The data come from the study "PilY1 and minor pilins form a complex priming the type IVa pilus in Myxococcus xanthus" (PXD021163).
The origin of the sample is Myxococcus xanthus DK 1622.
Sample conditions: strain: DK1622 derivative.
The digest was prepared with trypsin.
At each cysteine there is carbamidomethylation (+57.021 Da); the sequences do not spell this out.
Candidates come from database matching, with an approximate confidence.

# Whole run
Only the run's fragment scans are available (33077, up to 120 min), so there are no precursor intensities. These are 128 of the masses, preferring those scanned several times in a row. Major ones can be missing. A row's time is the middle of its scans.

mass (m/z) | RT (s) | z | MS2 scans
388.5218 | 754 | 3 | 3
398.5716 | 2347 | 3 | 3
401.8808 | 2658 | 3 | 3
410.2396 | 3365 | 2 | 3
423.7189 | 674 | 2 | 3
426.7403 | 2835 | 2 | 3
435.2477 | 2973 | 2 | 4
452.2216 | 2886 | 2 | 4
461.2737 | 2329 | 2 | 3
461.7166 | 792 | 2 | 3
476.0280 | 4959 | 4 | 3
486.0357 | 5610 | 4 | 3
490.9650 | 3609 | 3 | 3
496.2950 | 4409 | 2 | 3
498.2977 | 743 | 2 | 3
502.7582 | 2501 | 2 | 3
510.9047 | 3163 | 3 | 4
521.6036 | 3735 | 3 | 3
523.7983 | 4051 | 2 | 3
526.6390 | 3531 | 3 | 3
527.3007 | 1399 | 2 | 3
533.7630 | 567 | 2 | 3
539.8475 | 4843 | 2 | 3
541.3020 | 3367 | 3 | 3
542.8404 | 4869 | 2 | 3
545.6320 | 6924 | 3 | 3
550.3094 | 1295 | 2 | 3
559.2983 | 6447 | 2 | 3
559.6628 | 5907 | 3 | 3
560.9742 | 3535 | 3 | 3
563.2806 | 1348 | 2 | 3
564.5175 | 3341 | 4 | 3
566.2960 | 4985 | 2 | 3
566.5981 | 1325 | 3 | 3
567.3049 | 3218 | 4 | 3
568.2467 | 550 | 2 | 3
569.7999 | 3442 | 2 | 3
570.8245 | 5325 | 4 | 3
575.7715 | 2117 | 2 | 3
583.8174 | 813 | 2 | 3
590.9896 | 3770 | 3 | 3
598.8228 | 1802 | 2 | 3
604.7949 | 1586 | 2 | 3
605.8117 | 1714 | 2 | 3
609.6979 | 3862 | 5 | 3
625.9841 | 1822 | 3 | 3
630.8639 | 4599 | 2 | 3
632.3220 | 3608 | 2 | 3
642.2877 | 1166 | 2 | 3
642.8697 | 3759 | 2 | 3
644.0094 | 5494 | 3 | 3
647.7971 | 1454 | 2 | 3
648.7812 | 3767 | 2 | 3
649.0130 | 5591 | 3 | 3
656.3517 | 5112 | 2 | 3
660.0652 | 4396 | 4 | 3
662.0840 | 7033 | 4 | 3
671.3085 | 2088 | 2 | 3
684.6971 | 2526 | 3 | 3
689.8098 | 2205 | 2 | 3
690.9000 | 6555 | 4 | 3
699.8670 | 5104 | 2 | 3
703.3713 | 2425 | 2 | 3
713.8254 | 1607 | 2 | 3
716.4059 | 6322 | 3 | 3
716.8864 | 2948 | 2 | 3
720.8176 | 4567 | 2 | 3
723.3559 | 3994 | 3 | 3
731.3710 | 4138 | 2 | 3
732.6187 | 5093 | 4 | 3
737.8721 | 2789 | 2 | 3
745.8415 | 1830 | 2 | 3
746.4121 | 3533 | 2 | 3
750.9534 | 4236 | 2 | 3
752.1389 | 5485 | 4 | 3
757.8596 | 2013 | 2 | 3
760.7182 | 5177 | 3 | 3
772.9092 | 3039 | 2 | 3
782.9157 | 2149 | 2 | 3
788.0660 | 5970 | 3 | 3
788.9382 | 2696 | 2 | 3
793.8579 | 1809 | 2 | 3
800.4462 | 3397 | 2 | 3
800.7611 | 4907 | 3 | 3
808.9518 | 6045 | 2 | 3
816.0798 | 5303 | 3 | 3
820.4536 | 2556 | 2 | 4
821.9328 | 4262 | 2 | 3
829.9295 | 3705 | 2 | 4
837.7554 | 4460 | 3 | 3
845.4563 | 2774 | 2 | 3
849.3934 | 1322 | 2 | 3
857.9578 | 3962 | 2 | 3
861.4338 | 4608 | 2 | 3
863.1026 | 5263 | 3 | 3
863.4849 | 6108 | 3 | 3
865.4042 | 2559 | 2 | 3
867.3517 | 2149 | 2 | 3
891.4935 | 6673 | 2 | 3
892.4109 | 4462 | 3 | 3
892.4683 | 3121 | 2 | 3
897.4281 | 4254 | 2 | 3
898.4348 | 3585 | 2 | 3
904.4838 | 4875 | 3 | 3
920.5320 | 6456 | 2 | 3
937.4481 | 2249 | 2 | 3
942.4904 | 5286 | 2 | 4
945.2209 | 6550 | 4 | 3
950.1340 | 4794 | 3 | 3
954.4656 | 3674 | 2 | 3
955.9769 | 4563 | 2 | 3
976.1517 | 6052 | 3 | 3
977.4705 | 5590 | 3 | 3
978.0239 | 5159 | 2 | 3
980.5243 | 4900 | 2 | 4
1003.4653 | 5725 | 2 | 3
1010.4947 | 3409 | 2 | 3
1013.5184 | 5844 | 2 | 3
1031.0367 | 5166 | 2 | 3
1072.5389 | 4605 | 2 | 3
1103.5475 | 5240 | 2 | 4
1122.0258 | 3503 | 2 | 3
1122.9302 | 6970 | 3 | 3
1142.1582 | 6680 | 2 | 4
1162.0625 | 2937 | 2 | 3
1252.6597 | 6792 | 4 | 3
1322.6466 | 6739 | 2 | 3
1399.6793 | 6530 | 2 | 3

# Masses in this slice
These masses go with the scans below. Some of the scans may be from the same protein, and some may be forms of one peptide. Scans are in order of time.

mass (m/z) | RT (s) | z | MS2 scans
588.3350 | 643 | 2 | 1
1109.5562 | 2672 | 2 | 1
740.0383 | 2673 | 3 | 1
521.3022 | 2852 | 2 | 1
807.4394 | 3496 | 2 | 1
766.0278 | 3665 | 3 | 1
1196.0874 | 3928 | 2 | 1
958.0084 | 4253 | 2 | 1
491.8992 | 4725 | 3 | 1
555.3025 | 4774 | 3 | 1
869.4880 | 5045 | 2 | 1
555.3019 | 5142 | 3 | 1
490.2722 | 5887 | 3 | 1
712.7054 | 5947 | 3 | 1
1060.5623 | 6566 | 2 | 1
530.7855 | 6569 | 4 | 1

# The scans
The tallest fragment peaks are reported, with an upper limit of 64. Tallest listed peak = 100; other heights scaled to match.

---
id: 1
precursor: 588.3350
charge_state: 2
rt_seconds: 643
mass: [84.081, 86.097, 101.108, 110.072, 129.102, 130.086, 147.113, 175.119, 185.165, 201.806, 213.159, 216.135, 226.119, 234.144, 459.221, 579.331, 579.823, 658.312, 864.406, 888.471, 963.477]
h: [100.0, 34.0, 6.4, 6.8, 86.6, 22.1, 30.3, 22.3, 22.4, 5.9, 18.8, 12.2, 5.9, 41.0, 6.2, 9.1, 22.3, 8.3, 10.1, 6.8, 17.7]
Labelled peaks: 147.113 -> y1, 234.144 -> y2, 216.135 -> b2, 459.221 -> b4, 129.102 -> y1-H2O, 130.086 -> y1-NH3, 101.108 -> a1, 579.331 -> prec-H2O++, 579.823 -> prec-NH3++, 84.081 -> immonium K-NH3, 86.097 -> immonium L/I
What it could be:
#1 KSQDKLELSK, 90%
Protein: Large ribosomal subunit protein bL33A (rpmG1, Q1D7V0)

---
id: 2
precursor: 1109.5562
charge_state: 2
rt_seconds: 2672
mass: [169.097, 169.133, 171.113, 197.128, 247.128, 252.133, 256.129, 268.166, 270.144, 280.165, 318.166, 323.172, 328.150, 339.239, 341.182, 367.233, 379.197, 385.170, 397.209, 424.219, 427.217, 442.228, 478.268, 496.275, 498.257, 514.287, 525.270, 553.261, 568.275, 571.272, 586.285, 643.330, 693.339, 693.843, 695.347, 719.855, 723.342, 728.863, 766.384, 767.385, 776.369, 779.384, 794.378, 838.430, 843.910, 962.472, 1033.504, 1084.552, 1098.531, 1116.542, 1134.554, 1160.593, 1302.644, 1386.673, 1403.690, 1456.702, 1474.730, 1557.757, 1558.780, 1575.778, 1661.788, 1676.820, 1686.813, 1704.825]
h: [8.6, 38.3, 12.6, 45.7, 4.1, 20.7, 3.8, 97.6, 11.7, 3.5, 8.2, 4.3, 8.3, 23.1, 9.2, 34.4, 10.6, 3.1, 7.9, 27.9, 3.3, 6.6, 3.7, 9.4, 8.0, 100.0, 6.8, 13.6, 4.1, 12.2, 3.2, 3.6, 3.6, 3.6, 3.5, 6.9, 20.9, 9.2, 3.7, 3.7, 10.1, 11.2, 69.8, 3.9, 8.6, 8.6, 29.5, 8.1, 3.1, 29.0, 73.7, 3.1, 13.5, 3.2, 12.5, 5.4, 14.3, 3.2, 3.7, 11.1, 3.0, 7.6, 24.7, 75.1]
Labelled peaks: 247.128 -> y2, 318.166 -> y3, 514.287 -> y5, 643.330 -> y6, 1084.552 -> y11, 586.285 -> b7, 723.342 -> b8, 794.378 -> b9, 962.472 -> b11, 1033.504 -> b12, 1134.554 -> b13, 1302.644 -> b15, 1403.690 -> b16, 1474.730 -> b17, 1575.778 -> b18, 1704.825 -> b19, 496.275 -> y5-H2O, 568.275 -> b7-H2O, 776.369 -> b9-H2O, 1116.542 -> b13-H2O, 693.339 -> b16-H2O++, 728.863 -> b17-H2O++, 1557.757 -> b18-H2O, 779.384 -> b18-H2O++, 1686.813 -> b19-H2O, 843.910 -> b19-H2O++, 695.347 -> a8, 766.384 -> a9, 1676.820 -> a19, 169.097 -> internal AP, 169.133 -> internal PV-CO, 171.113 -> internal VA, 197.128 -> internal PV, 252.133 -> internal ATP-H2O, 268.166 -> internal PVA, 270.144 -> internal ATP, 328.150 -> internal TEP, 341.182 -> internal PAAT, 367.233 -> internal PVAV, 397.209 -> internal EPVA, 427.217 -> internal TEPV, 442.228 -> internal PATAT, 571.272 -> internal PATATE, 693.843 -> b16-H2O++ isotope
What it could be:
#1 EAATAAAHAPAATPATATEPVAVE, 99%
Protein: PhoH-like protein (MXAN_4738, Q1D373)

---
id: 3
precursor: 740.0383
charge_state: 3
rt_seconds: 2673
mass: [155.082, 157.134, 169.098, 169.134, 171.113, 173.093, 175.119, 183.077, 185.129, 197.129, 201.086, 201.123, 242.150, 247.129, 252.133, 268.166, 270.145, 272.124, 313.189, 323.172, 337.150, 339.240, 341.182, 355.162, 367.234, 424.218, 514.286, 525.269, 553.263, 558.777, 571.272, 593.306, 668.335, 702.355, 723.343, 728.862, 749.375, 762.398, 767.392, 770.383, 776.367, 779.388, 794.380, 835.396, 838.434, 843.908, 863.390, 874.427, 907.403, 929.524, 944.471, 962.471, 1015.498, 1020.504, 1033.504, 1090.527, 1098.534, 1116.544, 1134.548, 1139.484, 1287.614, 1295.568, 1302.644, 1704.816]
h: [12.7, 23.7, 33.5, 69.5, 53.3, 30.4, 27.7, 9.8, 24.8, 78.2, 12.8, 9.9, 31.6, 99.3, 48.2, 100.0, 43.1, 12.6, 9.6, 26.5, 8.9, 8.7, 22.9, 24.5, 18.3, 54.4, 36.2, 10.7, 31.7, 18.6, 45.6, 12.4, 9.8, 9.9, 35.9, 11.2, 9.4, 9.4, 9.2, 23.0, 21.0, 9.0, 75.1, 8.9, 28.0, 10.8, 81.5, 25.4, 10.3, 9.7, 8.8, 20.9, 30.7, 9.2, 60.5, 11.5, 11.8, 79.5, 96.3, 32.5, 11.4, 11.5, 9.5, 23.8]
Same neutral mass as scan 2, in a different charge state and at about the same time. Shared peaks include that scan's b9, b11, b12, b13, b15, b19, y2 and y5.
Labelled peaks: 247.129 -> y2, 514.286 -> y5, 201.086 -> b2, 272.124 -> b3, 723.343 -> b8, 794.380 -> b9, 962.471 -> b11, 1033.504 -> b12, 1134.548 -> b13, 1302.644 -> b15, 702.355 -> b16++, 1704.816 -> b19, 183.077 -> b2-H2O, 355.162 -> b4-H2O, 776.367 -> b9-H2O, 1015.498 -> b12-H2O, 1116.544 -> b13-H2O, 558.777 -> b13-H2O++, 728.862 -> b17-H2O++, 779.388 -> b18-H2O++, 843.908 -> b19-H2O++, 173.093 -> a2, 169.098 -> internal AP, 169.134 -> internal PV-CO, 171.113 -> internal VA, 197.129 -> internal PV, 252.133 -> internal ATP-H2O, 268.166 -> internal PVA, 270.145 -> internal ATP, 341.182 -> internal PAAT, 367.234 -> internal PVAV, 571.272 -> internal PATATE
What it could be:
#1 EAATAAAHAPAATPATATEPVAVE, 90%
Protein: PhoH-like protein (MXAN_4738, Q1D373)

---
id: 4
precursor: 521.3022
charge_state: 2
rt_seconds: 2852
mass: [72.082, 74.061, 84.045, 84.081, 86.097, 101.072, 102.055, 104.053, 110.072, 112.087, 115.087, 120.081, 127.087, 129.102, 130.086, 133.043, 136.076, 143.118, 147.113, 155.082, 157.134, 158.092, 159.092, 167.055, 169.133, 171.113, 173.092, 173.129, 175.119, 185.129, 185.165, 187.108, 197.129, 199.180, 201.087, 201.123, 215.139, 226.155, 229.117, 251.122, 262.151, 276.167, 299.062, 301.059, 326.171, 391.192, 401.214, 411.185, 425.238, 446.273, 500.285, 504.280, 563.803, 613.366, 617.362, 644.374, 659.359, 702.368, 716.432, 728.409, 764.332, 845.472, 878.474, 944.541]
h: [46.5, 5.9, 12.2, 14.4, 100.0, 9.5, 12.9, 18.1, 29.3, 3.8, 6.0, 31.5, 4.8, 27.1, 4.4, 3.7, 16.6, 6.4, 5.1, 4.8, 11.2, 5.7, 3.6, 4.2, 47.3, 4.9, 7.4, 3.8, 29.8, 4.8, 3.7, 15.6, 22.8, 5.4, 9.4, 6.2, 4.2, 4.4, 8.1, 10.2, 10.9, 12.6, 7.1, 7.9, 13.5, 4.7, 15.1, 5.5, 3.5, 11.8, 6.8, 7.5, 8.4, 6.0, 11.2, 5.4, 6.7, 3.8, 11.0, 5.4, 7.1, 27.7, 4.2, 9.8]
Labelled peaks: 175.119 -> y1, 276.167 -> y2, 504.280 -> y4, 617.362 -> y5, 716.432 -> y6, 326.171 -> b3, 425.238 -> b4, 158.092 -> y1-NH3, 72.082 -> immonium V, 74.061 -> immonium T, 86.097 -> immonium L/I, 112.087 -> immonium R-NH3
What it could be:
#1 LPDVLDITR, 95%
Protein: AB hydrolase-1 domain-containing protein (MXAN_3820, Q1D5S1)

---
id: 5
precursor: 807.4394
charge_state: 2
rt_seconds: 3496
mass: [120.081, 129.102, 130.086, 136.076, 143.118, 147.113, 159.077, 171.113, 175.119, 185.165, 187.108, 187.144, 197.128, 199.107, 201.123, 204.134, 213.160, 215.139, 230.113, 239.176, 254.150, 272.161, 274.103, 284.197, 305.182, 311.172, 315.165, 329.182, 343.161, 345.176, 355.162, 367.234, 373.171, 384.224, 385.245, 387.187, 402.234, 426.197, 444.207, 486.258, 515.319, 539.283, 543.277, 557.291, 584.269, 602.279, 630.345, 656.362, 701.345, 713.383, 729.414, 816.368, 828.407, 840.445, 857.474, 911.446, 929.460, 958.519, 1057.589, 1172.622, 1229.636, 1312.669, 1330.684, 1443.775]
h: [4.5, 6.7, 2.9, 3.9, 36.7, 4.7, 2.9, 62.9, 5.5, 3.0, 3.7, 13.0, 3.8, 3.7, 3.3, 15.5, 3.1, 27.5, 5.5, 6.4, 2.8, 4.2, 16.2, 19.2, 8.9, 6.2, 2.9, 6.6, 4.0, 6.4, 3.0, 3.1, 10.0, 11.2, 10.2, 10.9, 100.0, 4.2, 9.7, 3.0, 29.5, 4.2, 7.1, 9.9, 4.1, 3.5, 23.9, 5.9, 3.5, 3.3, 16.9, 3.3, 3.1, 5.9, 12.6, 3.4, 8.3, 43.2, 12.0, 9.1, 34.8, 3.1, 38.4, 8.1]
Labelled peaks: 147.113 -> y1, 204.134 -> y2, 305.182 -> y3, 402.234 -> y4, 515.319 -> y5, 630.345 -> y6, 729.414 -> y7, 857.474 -> y8, 958.519 -> y9, 1057.589 -> y10, 1172.622 -> y11, 1229.636 -> y12, 1330.684 -> y13, 1443.775 -> y14, 171.113 -> b2, 284.197 -> b3, 385.245 -> b4, 557.291 -> b6, 656.362 -> b7, 129.102 -> y1-H2O, 130.086 -> y1-NH3, 187.108 -> y2-NH3, 384.224 -> y4-H2O, 840.445 -> y8-NH3, 1312.669 -> y13-H2O, 713.383 -> y14-H2O++, 367.234 -> b4-H2O, 539.283 -> b6-H2O, 143.118 -> a2, 159.077 -> internal TG, 185.165 -> internal VI-CO, 187.144 -> internal IT-CO, 197.128 -> internal IT-H2O, 199.107 -> internal PT, 201.123 -> internal VT, 213.160 -> internal VI, 215.139 -> internal IT, 230.113 -> internal TQ, 254.150 -> internal ITG-H2O, 272.161 -> internal ITG, 274.103 -> internal TGD, 311.172 -> internal VTQ-H2O, 329.182 -> internal VTQ, 343.161 -> internal QVD, 373.171 -> internal TGDV, 387.187 -> internal ITGD, 444.207 -> internal DVTQ
What it could be:
#1 AVITGDVTQVDLPTGK, 99%
Protein: PhoH-like protein (MXAN_4738, Q1D373)

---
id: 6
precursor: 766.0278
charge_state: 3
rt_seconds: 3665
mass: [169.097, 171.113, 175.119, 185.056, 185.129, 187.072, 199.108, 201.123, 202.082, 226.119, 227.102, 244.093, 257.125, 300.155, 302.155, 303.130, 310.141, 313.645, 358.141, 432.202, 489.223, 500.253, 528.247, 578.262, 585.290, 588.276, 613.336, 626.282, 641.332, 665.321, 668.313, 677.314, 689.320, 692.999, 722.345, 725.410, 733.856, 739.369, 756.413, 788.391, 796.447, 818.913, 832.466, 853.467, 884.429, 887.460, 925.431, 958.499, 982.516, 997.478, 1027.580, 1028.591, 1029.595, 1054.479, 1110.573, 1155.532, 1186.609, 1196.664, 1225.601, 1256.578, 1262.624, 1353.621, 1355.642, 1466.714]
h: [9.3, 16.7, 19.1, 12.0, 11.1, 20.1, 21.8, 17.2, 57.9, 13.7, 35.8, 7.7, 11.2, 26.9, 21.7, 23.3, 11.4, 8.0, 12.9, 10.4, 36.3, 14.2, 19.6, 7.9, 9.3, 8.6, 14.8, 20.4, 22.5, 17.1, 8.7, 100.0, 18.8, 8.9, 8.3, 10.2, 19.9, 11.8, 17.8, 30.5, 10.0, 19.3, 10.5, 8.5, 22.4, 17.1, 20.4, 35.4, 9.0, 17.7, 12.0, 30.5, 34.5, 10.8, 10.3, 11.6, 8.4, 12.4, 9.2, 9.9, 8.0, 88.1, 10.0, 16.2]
Labelled peaks: 175.119 -> y1, 432.202 -> y3, 489.223 -> y4, 626.282 -> y5, 313.645 -> y5++, 739.369 -> y6, 925.431 -> y8, 1054.479 -> y9, 1155.532 -> y10, 578.262 -> y10++, 1256.578 -> y11, 1353.621 -> y12, 677.314 -> y12++, 1466.714 -> y13, 733.856 -> y13++, 818.913 -> y15++, 884.429 -> y16++, 997.478 -> y18++, 665.321 -> y18+++, 202.082 -> b2, 303.130 -> b3, 722.345 -> y6-NH3, 668.313 -> y12-H2O++, 185.056 -> b2-NH3, 171.113 -> internal GL, 187.072 -> internal EG, 199.108 -> internal TP, 227.102 -> internal PE, 300.155 -> internal PTT, 302.155 -> internal MGL, 358.141 -> internal PEM, 528.247 -> internal PEMGL, 641.332 -> internal PEMGLL
What it could be:
#1 SNTPEMGLLPTTEGELHGPCR, 99%
Protein: 6-aminohexanoate-cyclic-dimer hydrolase (nylA, Q1CYM7)

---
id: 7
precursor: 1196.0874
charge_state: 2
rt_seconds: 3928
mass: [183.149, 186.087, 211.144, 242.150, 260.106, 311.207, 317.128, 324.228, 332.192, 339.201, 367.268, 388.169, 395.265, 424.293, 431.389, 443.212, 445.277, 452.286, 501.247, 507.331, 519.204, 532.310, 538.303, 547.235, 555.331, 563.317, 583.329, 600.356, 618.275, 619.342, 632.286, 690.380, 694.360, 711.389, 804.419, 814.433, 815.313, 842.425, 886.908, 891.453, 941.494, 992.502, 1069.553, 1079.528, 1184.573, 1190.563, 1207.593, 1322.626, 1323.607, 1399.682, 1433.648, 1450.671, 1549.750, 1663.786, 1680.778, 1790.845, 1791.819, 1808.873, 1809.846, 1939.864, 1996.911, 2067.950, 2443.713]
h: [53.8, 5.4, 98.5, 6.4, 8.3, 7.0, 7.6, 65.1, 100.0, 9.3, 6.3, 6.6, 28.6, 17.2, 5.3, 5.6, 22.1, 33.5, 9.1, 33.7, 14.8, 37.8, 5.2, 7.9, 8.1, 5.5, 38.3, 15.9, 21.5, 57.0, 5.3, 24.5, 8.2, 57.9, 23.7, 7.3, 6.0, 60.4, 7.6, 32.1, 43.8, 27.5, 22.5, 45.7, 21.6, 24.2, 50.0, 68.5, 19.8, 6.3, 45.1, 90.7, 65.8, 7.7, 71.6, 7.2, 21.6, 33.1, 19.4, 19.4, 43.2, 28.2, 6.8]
Labelled peaks: 332.192 -> y3, 445.277 -> y4, 532.310 -> y5, 619.342 -> y6, 690.380 -> y7, 804.419 -> y8, 891.453 -> y9, 992.502 -> y10, 1079.528 -> y11, 1207.593 -> y12, 1322.626 -> y13, 1450.671 -> y14, 1549.750 -> y15, 1680.778 -> y16, 1808.873 -> y17, 1939.864 -> y18, 1996.911 -> y19, 2067.950 -> y20, 211.144 -> b2, 324.228 -> b3, 395.265 -> b4, 452.286 -> b5, 583.329 -> b6, 711.389 -> b7, 842.425 -> b8, 941.494 -> b9, 1069.553 -> b10, 1184.573 -> b11, 1399.682 -> b13, 1190.563 -> y12-NH3, 1433.648 -> y14-NH3, 1663.786 -> y16-NH3, 1790.845 -> y17-H2O, 1791.819 -> y17-NH3, 694.360 -> b7-NH3, 183.149 -> a2, 367.268 -> a4, 424.293 -> a5, 555.331 -> a6, 814.433 -> a8, 186.087 -> internal NA, 242.150 -> internal LAG, 260.106 -> internal MQ, 317.128 -> internal GMQ
What it could be:
#1 PLLAGMQMVQDQSTSNASSIGQK, 99%
Protein: Aminotransferase (MXAN_3386, Q1D6Z0)

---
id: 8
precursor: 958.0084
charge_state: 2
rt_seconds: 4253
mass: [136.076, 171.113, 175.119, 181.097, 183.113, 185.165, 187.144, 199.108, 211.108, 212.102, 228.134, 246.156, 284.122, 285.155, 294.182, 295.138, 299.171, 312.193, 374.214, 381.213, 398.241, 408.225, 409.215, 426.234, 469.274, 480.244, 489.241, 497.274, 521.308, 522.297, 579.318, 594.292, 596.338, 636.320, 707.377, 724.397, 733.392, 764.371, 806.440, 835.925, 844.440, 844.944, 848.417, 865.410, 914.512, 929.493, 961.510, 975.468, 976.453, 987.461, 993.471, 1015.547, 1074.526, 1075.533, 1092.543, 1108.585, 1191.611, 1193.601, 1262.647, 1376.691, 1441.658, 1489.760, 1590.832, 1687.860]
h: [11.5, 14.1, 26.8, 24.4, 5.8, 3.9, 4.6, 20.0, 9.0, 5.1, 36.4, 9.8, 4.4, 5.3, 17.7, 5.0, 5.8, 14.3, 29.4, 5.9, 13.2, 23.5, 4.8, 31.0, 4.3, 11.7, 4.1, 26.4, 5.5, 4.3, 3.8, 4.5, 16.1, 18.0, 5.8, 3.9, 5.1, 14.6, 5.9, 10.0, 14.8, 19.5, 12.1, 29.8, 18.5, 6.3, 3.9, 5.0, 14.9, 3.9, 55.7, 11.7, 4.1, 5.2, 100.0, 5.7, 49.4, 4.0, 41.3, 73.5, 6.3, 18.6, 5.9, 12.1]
Labelled peaks: 175.119 -> y1, 246.156 -> y2, 374.214 -> y3, 489.241 -> y4, 764.371 -> y6, 865.410 -> y7, 993.471 -> y8, 1092.543 -> y9, 1191.611 -> y10, 1262.647 -> y11, 1376.691 -> y12, 1489.760 -> y13, 1590.832 -> y14, 1687.860 -> y15, 844.440 -> y15++, 228.134 -> b2, 426.234 -> b4, 724.397 -> b7, 975.468 -> y8-H2O, 976.453 -> y8-NH3, 1074.526 -> y9-H2O, 835.925 -> y15-NH3++, 211.108 -> b2-NH3, 408.225 -> b4-H2O, 521.308 -> b5-H2O, 522.297 -> b5-NH3, 707.377 -> b7-NH3, 806.440 -> b8-NH3, 398.241 -> a4, 171.113 -> internal AV, 181.097 -> internal PT-H2O, 199.108 -> internal PT, 212.102 -> internal NP, 285.155 -> internal NAV, 294.182 -> internal PTL-H2O, 299.171 -> internal LNA, 312.193 -> internal PTL, 497.274 -> internal PTLNA, 596.338 -> internal PTLNAV, 844.944 -> y15++ isotope, 1075.533 -> y9-H2O isotope
What it could be:
#1 LNPTLNAVVQTQFDQAR, 99%
Protein: 6-aminohexanoate-cyclic-dimer hydrolase (nylA, Q1CYM7)

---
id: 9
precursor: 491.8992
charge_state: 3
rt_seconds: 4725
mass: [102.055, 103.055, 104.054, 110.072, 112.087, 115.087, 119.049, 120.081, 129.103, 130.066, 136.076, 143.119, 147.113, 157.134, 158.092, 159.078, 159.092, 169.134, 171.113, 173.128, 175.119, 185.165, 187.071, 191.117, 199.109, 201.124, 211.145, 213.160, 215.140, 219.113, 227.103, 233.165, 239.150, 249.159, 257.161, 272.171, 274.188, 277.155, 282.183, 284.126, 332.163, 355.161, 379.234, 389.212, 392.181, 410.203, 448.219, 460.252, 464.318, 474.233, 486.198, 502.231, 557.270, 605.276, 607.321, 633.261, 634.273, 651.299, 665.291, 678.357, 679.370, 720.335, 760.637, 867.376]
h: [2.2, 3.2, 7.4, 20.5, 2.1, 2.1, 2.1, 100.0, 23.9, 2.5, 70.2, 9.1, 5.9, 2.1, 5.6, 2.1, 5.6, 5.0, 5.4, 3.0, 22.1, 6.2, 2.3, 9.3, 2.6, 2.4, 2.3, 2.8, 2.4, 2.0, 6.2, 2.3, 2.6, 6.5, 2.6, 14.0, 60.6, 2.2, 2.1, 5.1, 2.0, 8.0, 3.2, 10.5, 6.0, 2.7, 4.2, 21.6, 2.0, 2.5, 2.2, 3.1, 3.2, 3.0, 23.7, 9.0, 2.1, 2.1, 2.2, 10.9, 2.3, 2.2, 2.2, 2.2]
Labelled peaks: 175.119 -> y1, 274.188 -> y2, 389.212 -> y3, 460.252 -> y4, 607.321 -> y5, 678.357 -> y6, 448.219 -> y12+++, 486.198 -> b5, 633.261 -> b6, 867.376 -> b8, 158.092 -> y1-NH3, 257.161 -> y2-NH3, 605.276 -> a6, 159.078 -> internal EG-CO, 187.071 -> internal EG, 191.117 -> internal AF-CO, 199.109 -> internal PE-CO, 219.113 -> internal AF, 227.103 -> internal PE, 284.126 -> internal PEG, 355.161 -> internal PEGA, 502.231 -> internal PEGAF, 665.291 -> internal PEGAFY, 102.055 -> immonium E, 104.054 -> immonium M, 112.087 -> immonium R-NH3, 120.081 -> immonium F, 136.076 -> immonium Y
What it could be:
#1 MPEGAFYAFADVR, 99%
Protein: Aminotransferase (MXAN_3386, Q1D6Z0)

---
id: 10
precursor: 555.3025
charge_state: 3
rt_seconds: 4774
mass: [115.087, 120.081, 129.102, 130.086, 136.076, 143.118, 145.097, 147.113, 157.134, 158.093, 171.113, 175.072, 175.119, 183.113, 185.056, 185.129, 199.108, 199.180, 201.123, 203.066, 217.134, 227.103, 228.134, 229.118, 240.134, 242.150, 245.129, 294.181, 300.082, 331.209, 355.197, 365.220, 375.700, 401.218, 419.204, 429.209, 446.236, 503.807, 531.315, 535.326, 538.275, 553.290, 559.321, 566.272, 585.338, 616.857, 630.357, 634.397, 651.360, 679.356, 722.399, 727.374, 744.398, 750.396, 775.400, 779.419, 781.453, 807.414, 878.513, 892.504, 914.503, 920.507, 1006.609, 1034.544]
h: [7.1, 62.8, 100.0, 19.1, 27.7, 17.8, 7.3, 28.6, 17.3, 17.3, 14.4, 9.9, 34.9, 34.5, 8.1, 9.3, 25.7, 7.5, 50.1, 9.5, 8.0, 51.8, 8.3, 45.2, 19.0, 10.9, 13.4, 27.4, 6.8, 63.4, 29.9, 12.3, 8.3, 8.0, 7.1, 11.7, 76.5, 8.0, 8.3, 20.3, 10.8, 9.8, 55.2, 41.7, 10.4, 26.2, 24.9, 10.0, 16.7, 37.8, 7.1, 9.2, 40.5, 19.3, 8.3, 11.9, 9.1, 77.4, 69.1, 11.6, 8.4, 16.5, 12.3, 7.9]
Labelled peaks: 175.119 -> y1, 331.209 -> y3, 446.236 -> y4, 559.321 -> y5, 630.357 -> y6, 744.398 -> y7, 914.503 -> y9, 419.204 -> b3, 566.272 -> b4, 679.356 -> b5, 750.396 -> b6, 375.700 -> b6++, 807.414 -> b7, 920.507 -> b8, 1034.544 -> b9, 553.290 -> b10++, 158.093 -> y1-NH3, 429.209 -> y4-NH3, 727.374 -> y7-NH3, 538.275 -> a4, 651.360 -> a5, 722.399 -> a6, 779.419 -> a7, 892.504 -> a8, 143.118 -> internal GL-CO, 157.134 -> internal IA-CO, 171.113 -> internal GL, 185.129 -> internal IA, 201.123 -> internal LD-CO, 228.134 -> internal LN, 229.118 -> internal LD, 242.150 -> internal IAG, 120.081 -> immonium F
What it could be:
#1 RDFFIAGLNALDGVR, 99%
Protein: Aminotransferase (MXAN_3386, Q1D6Z0)

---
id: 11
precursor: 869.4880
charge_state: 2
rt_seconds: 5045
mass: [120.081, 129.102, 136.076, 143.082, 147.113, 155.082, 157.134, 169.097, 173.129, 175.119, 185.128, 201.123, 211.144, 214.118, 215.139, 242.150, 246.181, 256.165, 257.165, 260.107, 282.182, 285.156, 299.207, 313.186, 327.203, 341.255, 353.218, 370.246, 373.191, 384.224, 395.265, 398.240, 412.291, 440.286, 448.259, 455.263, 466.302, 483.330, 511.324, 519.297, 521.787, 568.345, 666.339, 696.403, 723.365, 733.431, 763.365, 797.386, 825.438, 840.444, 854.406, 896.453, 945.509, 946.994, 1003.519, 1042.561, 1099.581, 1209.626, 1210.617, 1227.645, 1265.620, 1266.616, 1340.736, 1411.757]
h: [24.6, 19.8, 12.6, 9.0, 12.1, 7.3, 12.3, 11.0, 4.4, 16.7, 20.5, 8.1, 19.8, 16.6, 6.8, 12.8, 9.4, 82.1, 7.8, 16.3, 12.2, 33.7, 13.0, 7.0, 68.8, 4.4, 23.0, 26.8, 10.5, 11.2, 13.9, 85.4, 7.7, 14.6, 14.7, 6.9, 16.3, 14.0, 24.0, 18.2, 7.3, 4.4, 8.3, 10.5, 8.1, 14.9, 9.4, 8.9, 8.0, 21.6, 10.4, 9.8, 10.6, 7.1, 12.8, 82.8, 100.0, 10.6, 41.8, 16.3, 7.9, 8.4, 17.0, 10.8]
Labelled peaks: 147.113 -> y1, 246.181 -> y2, 448.259 -> y4, 519.297 -> y5, 733.431 -> y7, 945.509 -> y9, 1042.561 -> y10, 521.787 -> y10++, 1099.581 -> y11, 1227.645 -> y12, 1340.736 -> y13, 1411.757 -> y14, 143.082 -> b2, 256.165 -> b3, 327.203 -> b4, 398.240 -> b5, 511.324 -> b6, 696.403 -> b8, 129.102 -> y1-H2O, 1209.626 -> y12-H2O, 1210.617 -> y12-NH3, 299.207 -> a4, 370.246 -> a5, 483.330 -> a6, 155.082 -> internal GP, 157.134 -> internal AL-CO, 185.128 -> internal AL, 215.139 -> internal TI, 242.150 -> internal LQ, 313.186 -> internal ALQ, 373.191 -> internal AAMV, 384.224 -> internal AALQ
What it could be:
#1 AALAALQGPPDTIAAMVK, 90%
Protein: Aminotransferase (MXAN_3386, Q1D6Z0)

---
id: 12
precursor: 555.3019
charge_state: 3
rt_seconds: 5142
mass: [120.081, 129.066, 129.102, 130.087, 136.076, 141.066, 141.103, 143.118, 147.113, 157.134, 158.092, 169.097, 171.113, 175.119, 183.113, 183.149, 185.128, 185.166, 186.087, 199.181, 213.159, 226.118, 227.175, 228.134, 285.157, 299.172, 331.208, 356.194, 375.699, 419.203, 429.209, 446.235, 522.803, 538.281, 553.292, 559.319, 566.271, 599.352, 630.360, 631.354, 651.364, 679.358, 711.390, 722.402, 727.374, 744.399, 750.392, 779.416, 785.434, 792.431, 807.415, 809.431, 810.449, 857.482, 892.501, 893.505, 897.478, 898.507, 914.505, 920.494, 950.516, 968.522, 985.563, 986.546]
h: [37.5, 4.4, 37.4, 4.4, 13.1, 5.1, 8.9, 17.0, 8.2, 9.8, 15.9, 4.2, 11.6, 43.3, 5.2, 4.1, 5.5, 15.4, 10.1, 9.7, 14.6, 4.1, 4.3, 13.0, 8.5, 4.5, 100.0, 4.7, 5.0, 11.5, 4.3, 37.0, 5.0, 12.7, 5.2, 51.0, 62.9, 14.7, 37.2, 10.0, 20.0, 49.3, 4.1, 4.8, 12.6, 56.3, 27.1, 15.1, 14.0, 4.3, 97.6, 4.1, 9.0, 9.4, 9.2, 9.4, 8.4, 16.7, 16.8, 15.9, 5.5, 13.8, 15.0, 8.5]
Same precursor as scan 10, but 6 min later. Shared peaks include scan 10's b10++, y1, y3, y4, y5, y6, y7 and y9.
Labelled peaks: 175.119 -> y1, 331.208 -> y3, 446.235 -> y4, 559.319 -> y5, 630.360 -> y6, 744.399 -> y7, 857.482 -> y8, 914.505 -> y9, 419.203 -> b3, 566.271 -> b4, 679.358 -> b5, 750.392 -> b6, 375.699 -> b6++, 807.415 -> b7, 920.494 -> b8, 553.292 -> b10++, 158.092 -> y1-NH3, 429.209 -> y4-NH3, 727.374 -> y7-NH3, 897.478 -> y9-NH3, 968.522 -> y10-NH3, 538.281 -> a4, 651.364 -> a5, 722.402 -> a6, 779.416 -> a7, 892.501 -> a8, 129.066 -> internal AG, 143.118 -> internal GL-CO, 157.134 -> internal IA-CO, 171.113 -> internal GL, 185.128 -> internal IA, 186.087 -> internal NA, 228.134 -> internal LN, 285.157 -> internal GLN, 299.172 -> internal LNA, 356.194 -> internal AGLN, 120.081 -> immonium F, 893.505 -> a8 isotope
What it could be:
#1 RDFFIAGLNALDGVR, 99%
Protein: Aminotransferase (MXAN_3386, Q1D6Z0)

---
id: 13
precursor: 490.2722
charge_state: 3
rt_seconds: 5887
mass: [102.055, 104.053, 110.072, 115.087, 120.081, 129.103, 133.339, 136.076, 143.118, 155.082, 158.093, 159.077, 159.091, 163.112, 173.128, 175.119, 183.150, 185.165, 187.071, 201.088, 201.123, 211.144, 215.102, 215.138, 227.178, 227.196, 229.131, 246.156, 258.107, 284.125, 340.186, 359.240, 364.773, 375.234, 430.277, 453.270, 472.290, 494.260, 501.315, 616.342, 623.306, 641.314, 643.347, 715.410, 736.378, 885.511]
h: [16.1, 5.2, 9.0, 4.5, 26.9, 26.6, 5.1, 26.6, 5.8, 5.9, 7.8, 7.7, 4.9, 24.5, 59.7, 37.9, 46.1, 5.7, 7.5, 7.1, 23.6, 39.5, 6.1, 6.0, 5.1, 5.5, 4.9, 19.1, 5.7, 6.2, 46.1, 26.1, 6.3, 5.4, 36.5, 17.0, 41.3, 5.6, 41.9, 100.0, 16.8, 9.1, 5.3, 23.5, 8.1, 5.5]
Labelled peaks: 175.119 -> y1, 246.156 -> y2, 359.240 -> y3, 430.277 -> y4, 501.315 -> y5, 616.342 -> y6, 715.410 -> y7, 201.088 -> b2, 641.314 -> b6, 158.093 -> y1-NH3, 229.131 -> y2-NH3, 284.125 -> b3-H2O, 494.260 -> b5-H2O, 623.306 -> b6-H2O, 102.055 -> a1, 159.077 -> internal DA-CO, 183.150 -> internal PL-CO, 187.071 -> internal DA, 211.144 -> internal PL, 215.102 -> internal VD, 258.107 -> internal DAA, 340.186 -> internal PLE, 453.270 -> internal PLEL
What it could be:
#1 EATPLELVDAAIAR, 99%
Protein: 6-aminohexanoate-cyclic-dimer hydrolase (nylA, Q1CYM7)

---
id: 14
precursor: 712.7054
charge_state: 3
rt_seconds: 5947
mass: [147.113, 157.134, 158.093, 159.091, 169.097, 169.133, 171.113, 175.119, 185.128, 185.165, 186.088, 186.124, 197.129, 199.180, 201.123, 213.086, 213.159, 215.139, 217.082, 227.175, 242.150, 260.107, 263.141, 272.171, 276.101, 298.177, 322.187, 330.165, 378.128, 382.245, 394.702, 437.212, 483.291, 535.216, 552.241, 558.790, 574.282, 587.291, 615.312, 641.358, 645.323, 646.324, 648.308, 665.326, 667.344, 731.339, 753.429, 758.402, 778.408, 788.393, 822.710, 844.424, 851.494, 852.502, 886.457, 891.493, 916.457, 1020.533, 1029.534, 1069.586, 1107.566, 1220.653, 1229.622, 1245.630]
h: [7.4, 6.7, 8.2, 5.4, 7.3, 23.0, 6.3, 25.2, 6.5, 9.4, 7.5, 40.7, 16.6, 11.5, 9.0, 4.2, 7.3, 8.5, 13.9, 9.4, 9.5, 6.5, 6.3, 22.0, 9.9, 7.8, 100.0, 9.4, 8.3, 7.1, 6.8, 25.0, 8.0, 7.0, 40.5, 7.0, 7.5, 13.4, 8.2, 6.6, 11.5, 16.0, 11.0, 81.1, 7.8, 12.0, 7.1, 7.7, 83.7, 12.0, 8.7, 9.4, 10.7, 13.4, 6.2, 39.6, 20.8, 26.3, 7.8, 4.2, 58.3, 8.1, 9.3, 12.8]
Labelled peaks: 175.119 -> y1, 322.187 -> y2, 437.212 -> y3, 552.241 -> y4, 665.326 -> y5, 778.408 -> y6, 891.493 -> y7, 1020.533 -> y8, 1107.566 -> y9, 1220.653 -> y10, 186.124 -> b2, 382.245 -> b4, 483.291 -> b5, 242.150 -> b5++, 641.358 -> b7, 788.393 -> b8, 394.702 -> b8++, 916.457 -> b9, 1029.534 -> b10, 558.790 -> b11++, 158.093 -> y1-NH3, 535.216 -> y4-NH3, 169.097 -> b2-NH3, 169.133 -> internal PV-CO, 197.129 -> internal PV, 199.180 -> internal IL-CO, 201.123 -> internal VT, 217.082 -> internal SE, 227.175 -> internal IL, 276.101 -> internal M[+15.9949]Q, 298.177 -> internal PVT, 330.165 -> internal LSE, 378.128 -> internal DDF
What it could be:
#1 GKPVTSAM[+15.9949]QLSEILLDDFR, 99%
Protein: Aminotransferase (MXAN_3386, Q1D6Z0)

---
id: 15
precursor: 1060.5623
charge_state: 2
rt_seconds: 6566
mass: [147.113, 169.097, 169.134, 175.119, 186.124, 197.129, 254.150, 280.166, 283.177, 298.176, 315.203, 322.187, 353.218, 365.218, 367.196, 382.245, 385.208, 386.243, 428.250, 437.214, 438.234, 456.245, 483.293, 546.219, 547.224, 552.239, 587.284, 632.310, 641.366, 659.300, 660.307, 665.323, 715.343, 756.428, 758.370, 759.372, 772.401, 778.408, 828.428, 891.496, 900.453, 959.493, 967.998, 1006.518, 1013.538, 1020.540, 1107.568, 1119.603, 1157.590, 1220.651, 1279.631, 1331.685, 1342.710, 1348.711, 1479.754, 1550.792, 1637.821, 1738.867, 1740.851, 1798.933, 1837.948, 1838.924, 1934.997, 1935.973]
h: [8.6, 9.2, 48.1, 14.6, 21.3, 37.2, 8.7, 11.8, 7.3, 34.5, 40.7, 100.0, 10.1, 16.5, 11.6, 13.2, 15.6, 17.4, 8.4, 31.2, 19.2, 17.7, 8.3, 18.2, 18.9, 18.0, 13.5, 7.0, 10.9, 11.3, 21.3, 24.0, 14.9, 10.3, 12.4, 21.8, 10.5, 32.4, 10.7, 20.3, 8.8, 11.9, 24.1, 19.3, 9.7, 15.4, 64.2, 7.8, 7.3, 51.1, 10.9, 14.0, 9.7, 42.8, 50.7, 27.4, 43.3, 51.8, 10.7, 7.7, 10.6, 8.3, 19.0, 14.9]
Relative to scan 14, this peptide measures about 15.98 Da lighter. The peaks in common include scan 14's y3, y4, y5, y6, y7, y8, y9 and y10. Moved by the same mass: that scan's b8 to 772.401, b9 to 900.453, b10 to 1013.538.
Labelled peaks: 175.119 -> y1, 322.187 -> y2, 437.214 -> y3, 552.239 -> y4, 665.323 -> y5, 778.408 -> y6, 891.496 -> y7, 1020.540 -> y8, 1107.568 -> y9, 1220.651 -> y10, 1348.711 -> y11, 1479.754 -> y12, 1550.792 -> y13, 1637.821 -> y14, 1738.867 -> y15, 1837.948 -> y16, 1934.997 -> y17, 967.998 -> y17++, 186.124 -> b2, 283.177 -> b3, 382.245 -> b4, 483.293 -> b5, 641.366 -> b7, 772.401 -> b8, 900.453 -> b9, 1013.538 -> b10, 1342.710 -> b13, 1798.933 -> b17, 1331.685 -> y11-NH3, 959.493 -> y17-NH3++, 169.097 -> b2-NH3, 365.218 -> b4-NH3, 169.134 -> internal PV-CO, 197.129 -> internal PV, 280.166 -> internal PVT-H2O, 298.176 -> internal PVT, 385.208 -> internal PVTS, 456.245 -> internal PVTSA, 587.284 -> internal PVTSAM
What it could be:
#1 GKPVTSAMQLSEILLDDFR, 90%
Protein: Aminotransferase (MXAN_3386, Q1D6Z0)
Probable second peptide in the scan: AAQGTSVSVIADDFTGPVALCISYGDVVAPAK (3+, m/z 1060.54): 147.113 -> y1, 315.203 -> y3, 386.243 -> y4, 756.428 -> y8, 1006.518 -> y10, 1119.603 -> y11, 1279.631 -> y12

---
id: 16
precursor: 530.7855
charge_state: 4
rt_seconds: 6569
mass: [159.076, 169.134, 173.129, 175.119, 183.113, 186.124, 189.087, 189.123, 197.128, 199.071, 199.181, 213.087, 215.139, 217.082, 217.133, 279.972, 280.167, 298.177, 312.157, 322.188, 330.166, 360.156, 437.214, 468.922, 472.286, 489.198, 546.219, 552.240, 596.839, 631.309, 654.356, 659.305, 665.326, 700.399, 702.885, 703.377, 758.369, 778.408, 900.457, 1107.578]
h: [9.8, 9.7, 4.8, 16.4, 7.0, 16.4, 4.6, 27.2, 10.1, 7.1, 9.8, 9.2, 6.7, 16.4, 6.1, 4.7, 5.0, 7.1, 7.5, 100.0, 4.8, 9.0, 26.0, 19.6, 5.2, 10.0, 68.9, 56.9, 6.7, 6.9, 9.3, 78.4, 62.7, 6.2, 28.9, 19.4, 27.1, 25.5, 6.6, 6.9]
Same neutral mass as scan 15, in a different charge state and at about the same time. Shared peaks include scan 15's b9, y1, y2, y3, y4, y5, y6 and y9.
Labelled peaks: 175.119 -> y1, 322.188 -> y2, 437.214 -> y3, 552.240 -> y4, 665.326 -> y5, 778.408 -> y6, 1107.578 -> y9, 186.124 -> b2, 900.457 -> b9, 183.113 -> b4-NH3++, 159.076 -> internal SA, 169.134 -> internal PV-CO, 189.087 -> internal TS, 197.128 -> internal PV, 199.071 -> internal SE-H2O, 217.082 -> internal SE, 280.167 -> internal PVT-H2O, 298.177 -> internal PVT, 312.157 -> internal LSE-H2O, 330.166 -> internal LSE
What it could be:
#1 GKPVTSAMQLSEILLDDFR, 90%
Protein: Aminotransferase (MXAN_3386, Q1D6Z0)

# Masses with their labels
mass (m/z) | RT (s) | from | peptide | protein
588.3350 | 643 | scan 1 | KSQDKLELSK | rpmG1
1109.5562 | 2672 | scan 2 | EAATAAAHAPAATPATATEPVAVE | PhoH-like protein (Q1D373)
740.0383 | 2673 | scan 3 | EAATAAAHAPAATPATATEPVAVE | PhoH-like protein (Q1D373)
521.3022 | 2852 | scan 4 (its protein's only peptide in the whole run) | LPDVLDITR | AB hydrolase-1 domain-containing protein (Q1D5S1) (rests on one peptide)
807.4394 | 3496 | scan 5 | AVITGDVTQVDLPTGK | PhoH-like protein (Q1D373)
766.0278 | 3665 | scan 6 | SNTPEMGLLPTTEGELHGPCR | nylA
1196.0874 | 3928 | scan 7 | PLLAGMQMVQDQSTSNASSIGQK | Aminotransferase (Q1D6Z0)
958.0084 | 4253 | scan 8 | LNPTLNAVVQTQFDQAR | nylA
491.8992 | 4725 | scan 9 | MPEGAFYAFADVR | Aminotransferase (Q1D6Z0)
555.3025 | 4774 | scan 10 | RDFFIAGLNALDGVR | Aminotransferase (Q1D6Z0)
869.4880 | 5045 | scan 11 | AALAALQGPPDTIAAMVK | Aminotransferase (Q1D6Z0)
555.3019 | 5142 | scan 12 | RDFFIAGLNALDGVR | Aminotransferase (Q1D6Z0)
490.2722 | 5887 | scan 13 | EATPLELVDAAIAR | nylA
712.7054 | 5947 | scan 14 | GKPVTSAM[+15.9949]QLSEILLDDFR | Aminotransferase (Q1D6Z0)
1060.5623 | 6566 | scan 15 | GKPVTSAMQLSEILLDDFR | Aminotransferase (Q1D6Z0)
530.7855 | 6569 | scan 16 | GKPVTSAMQLSEILLDDFR | Aminotransferase (Q1D6Z0)

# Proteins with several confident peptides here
- Scans 2, 3 and 5: 2 peptides of PhoH-like protein (MXAN_4738, Q1D373). These scans cover residues 268-283 and 338-361 of its 361 residues.
- Scans 6, 8 and 13: 3 peptides of 6-aminohexanoate-cyclic-dimer hydrolase (nylA, Q1CYM7). These scans cover residues 20-33, 37-53 and 117-137 of its 475 residues.
- Scans 7, 9, 10, 11, 12, 14, 15 and 16: 5 peptides of Aminotransferase (MXAN_3386, Q1D6Z0). These scans cover residues 253-293, 299-313, 316-328 and 337-355 of its 396 residues.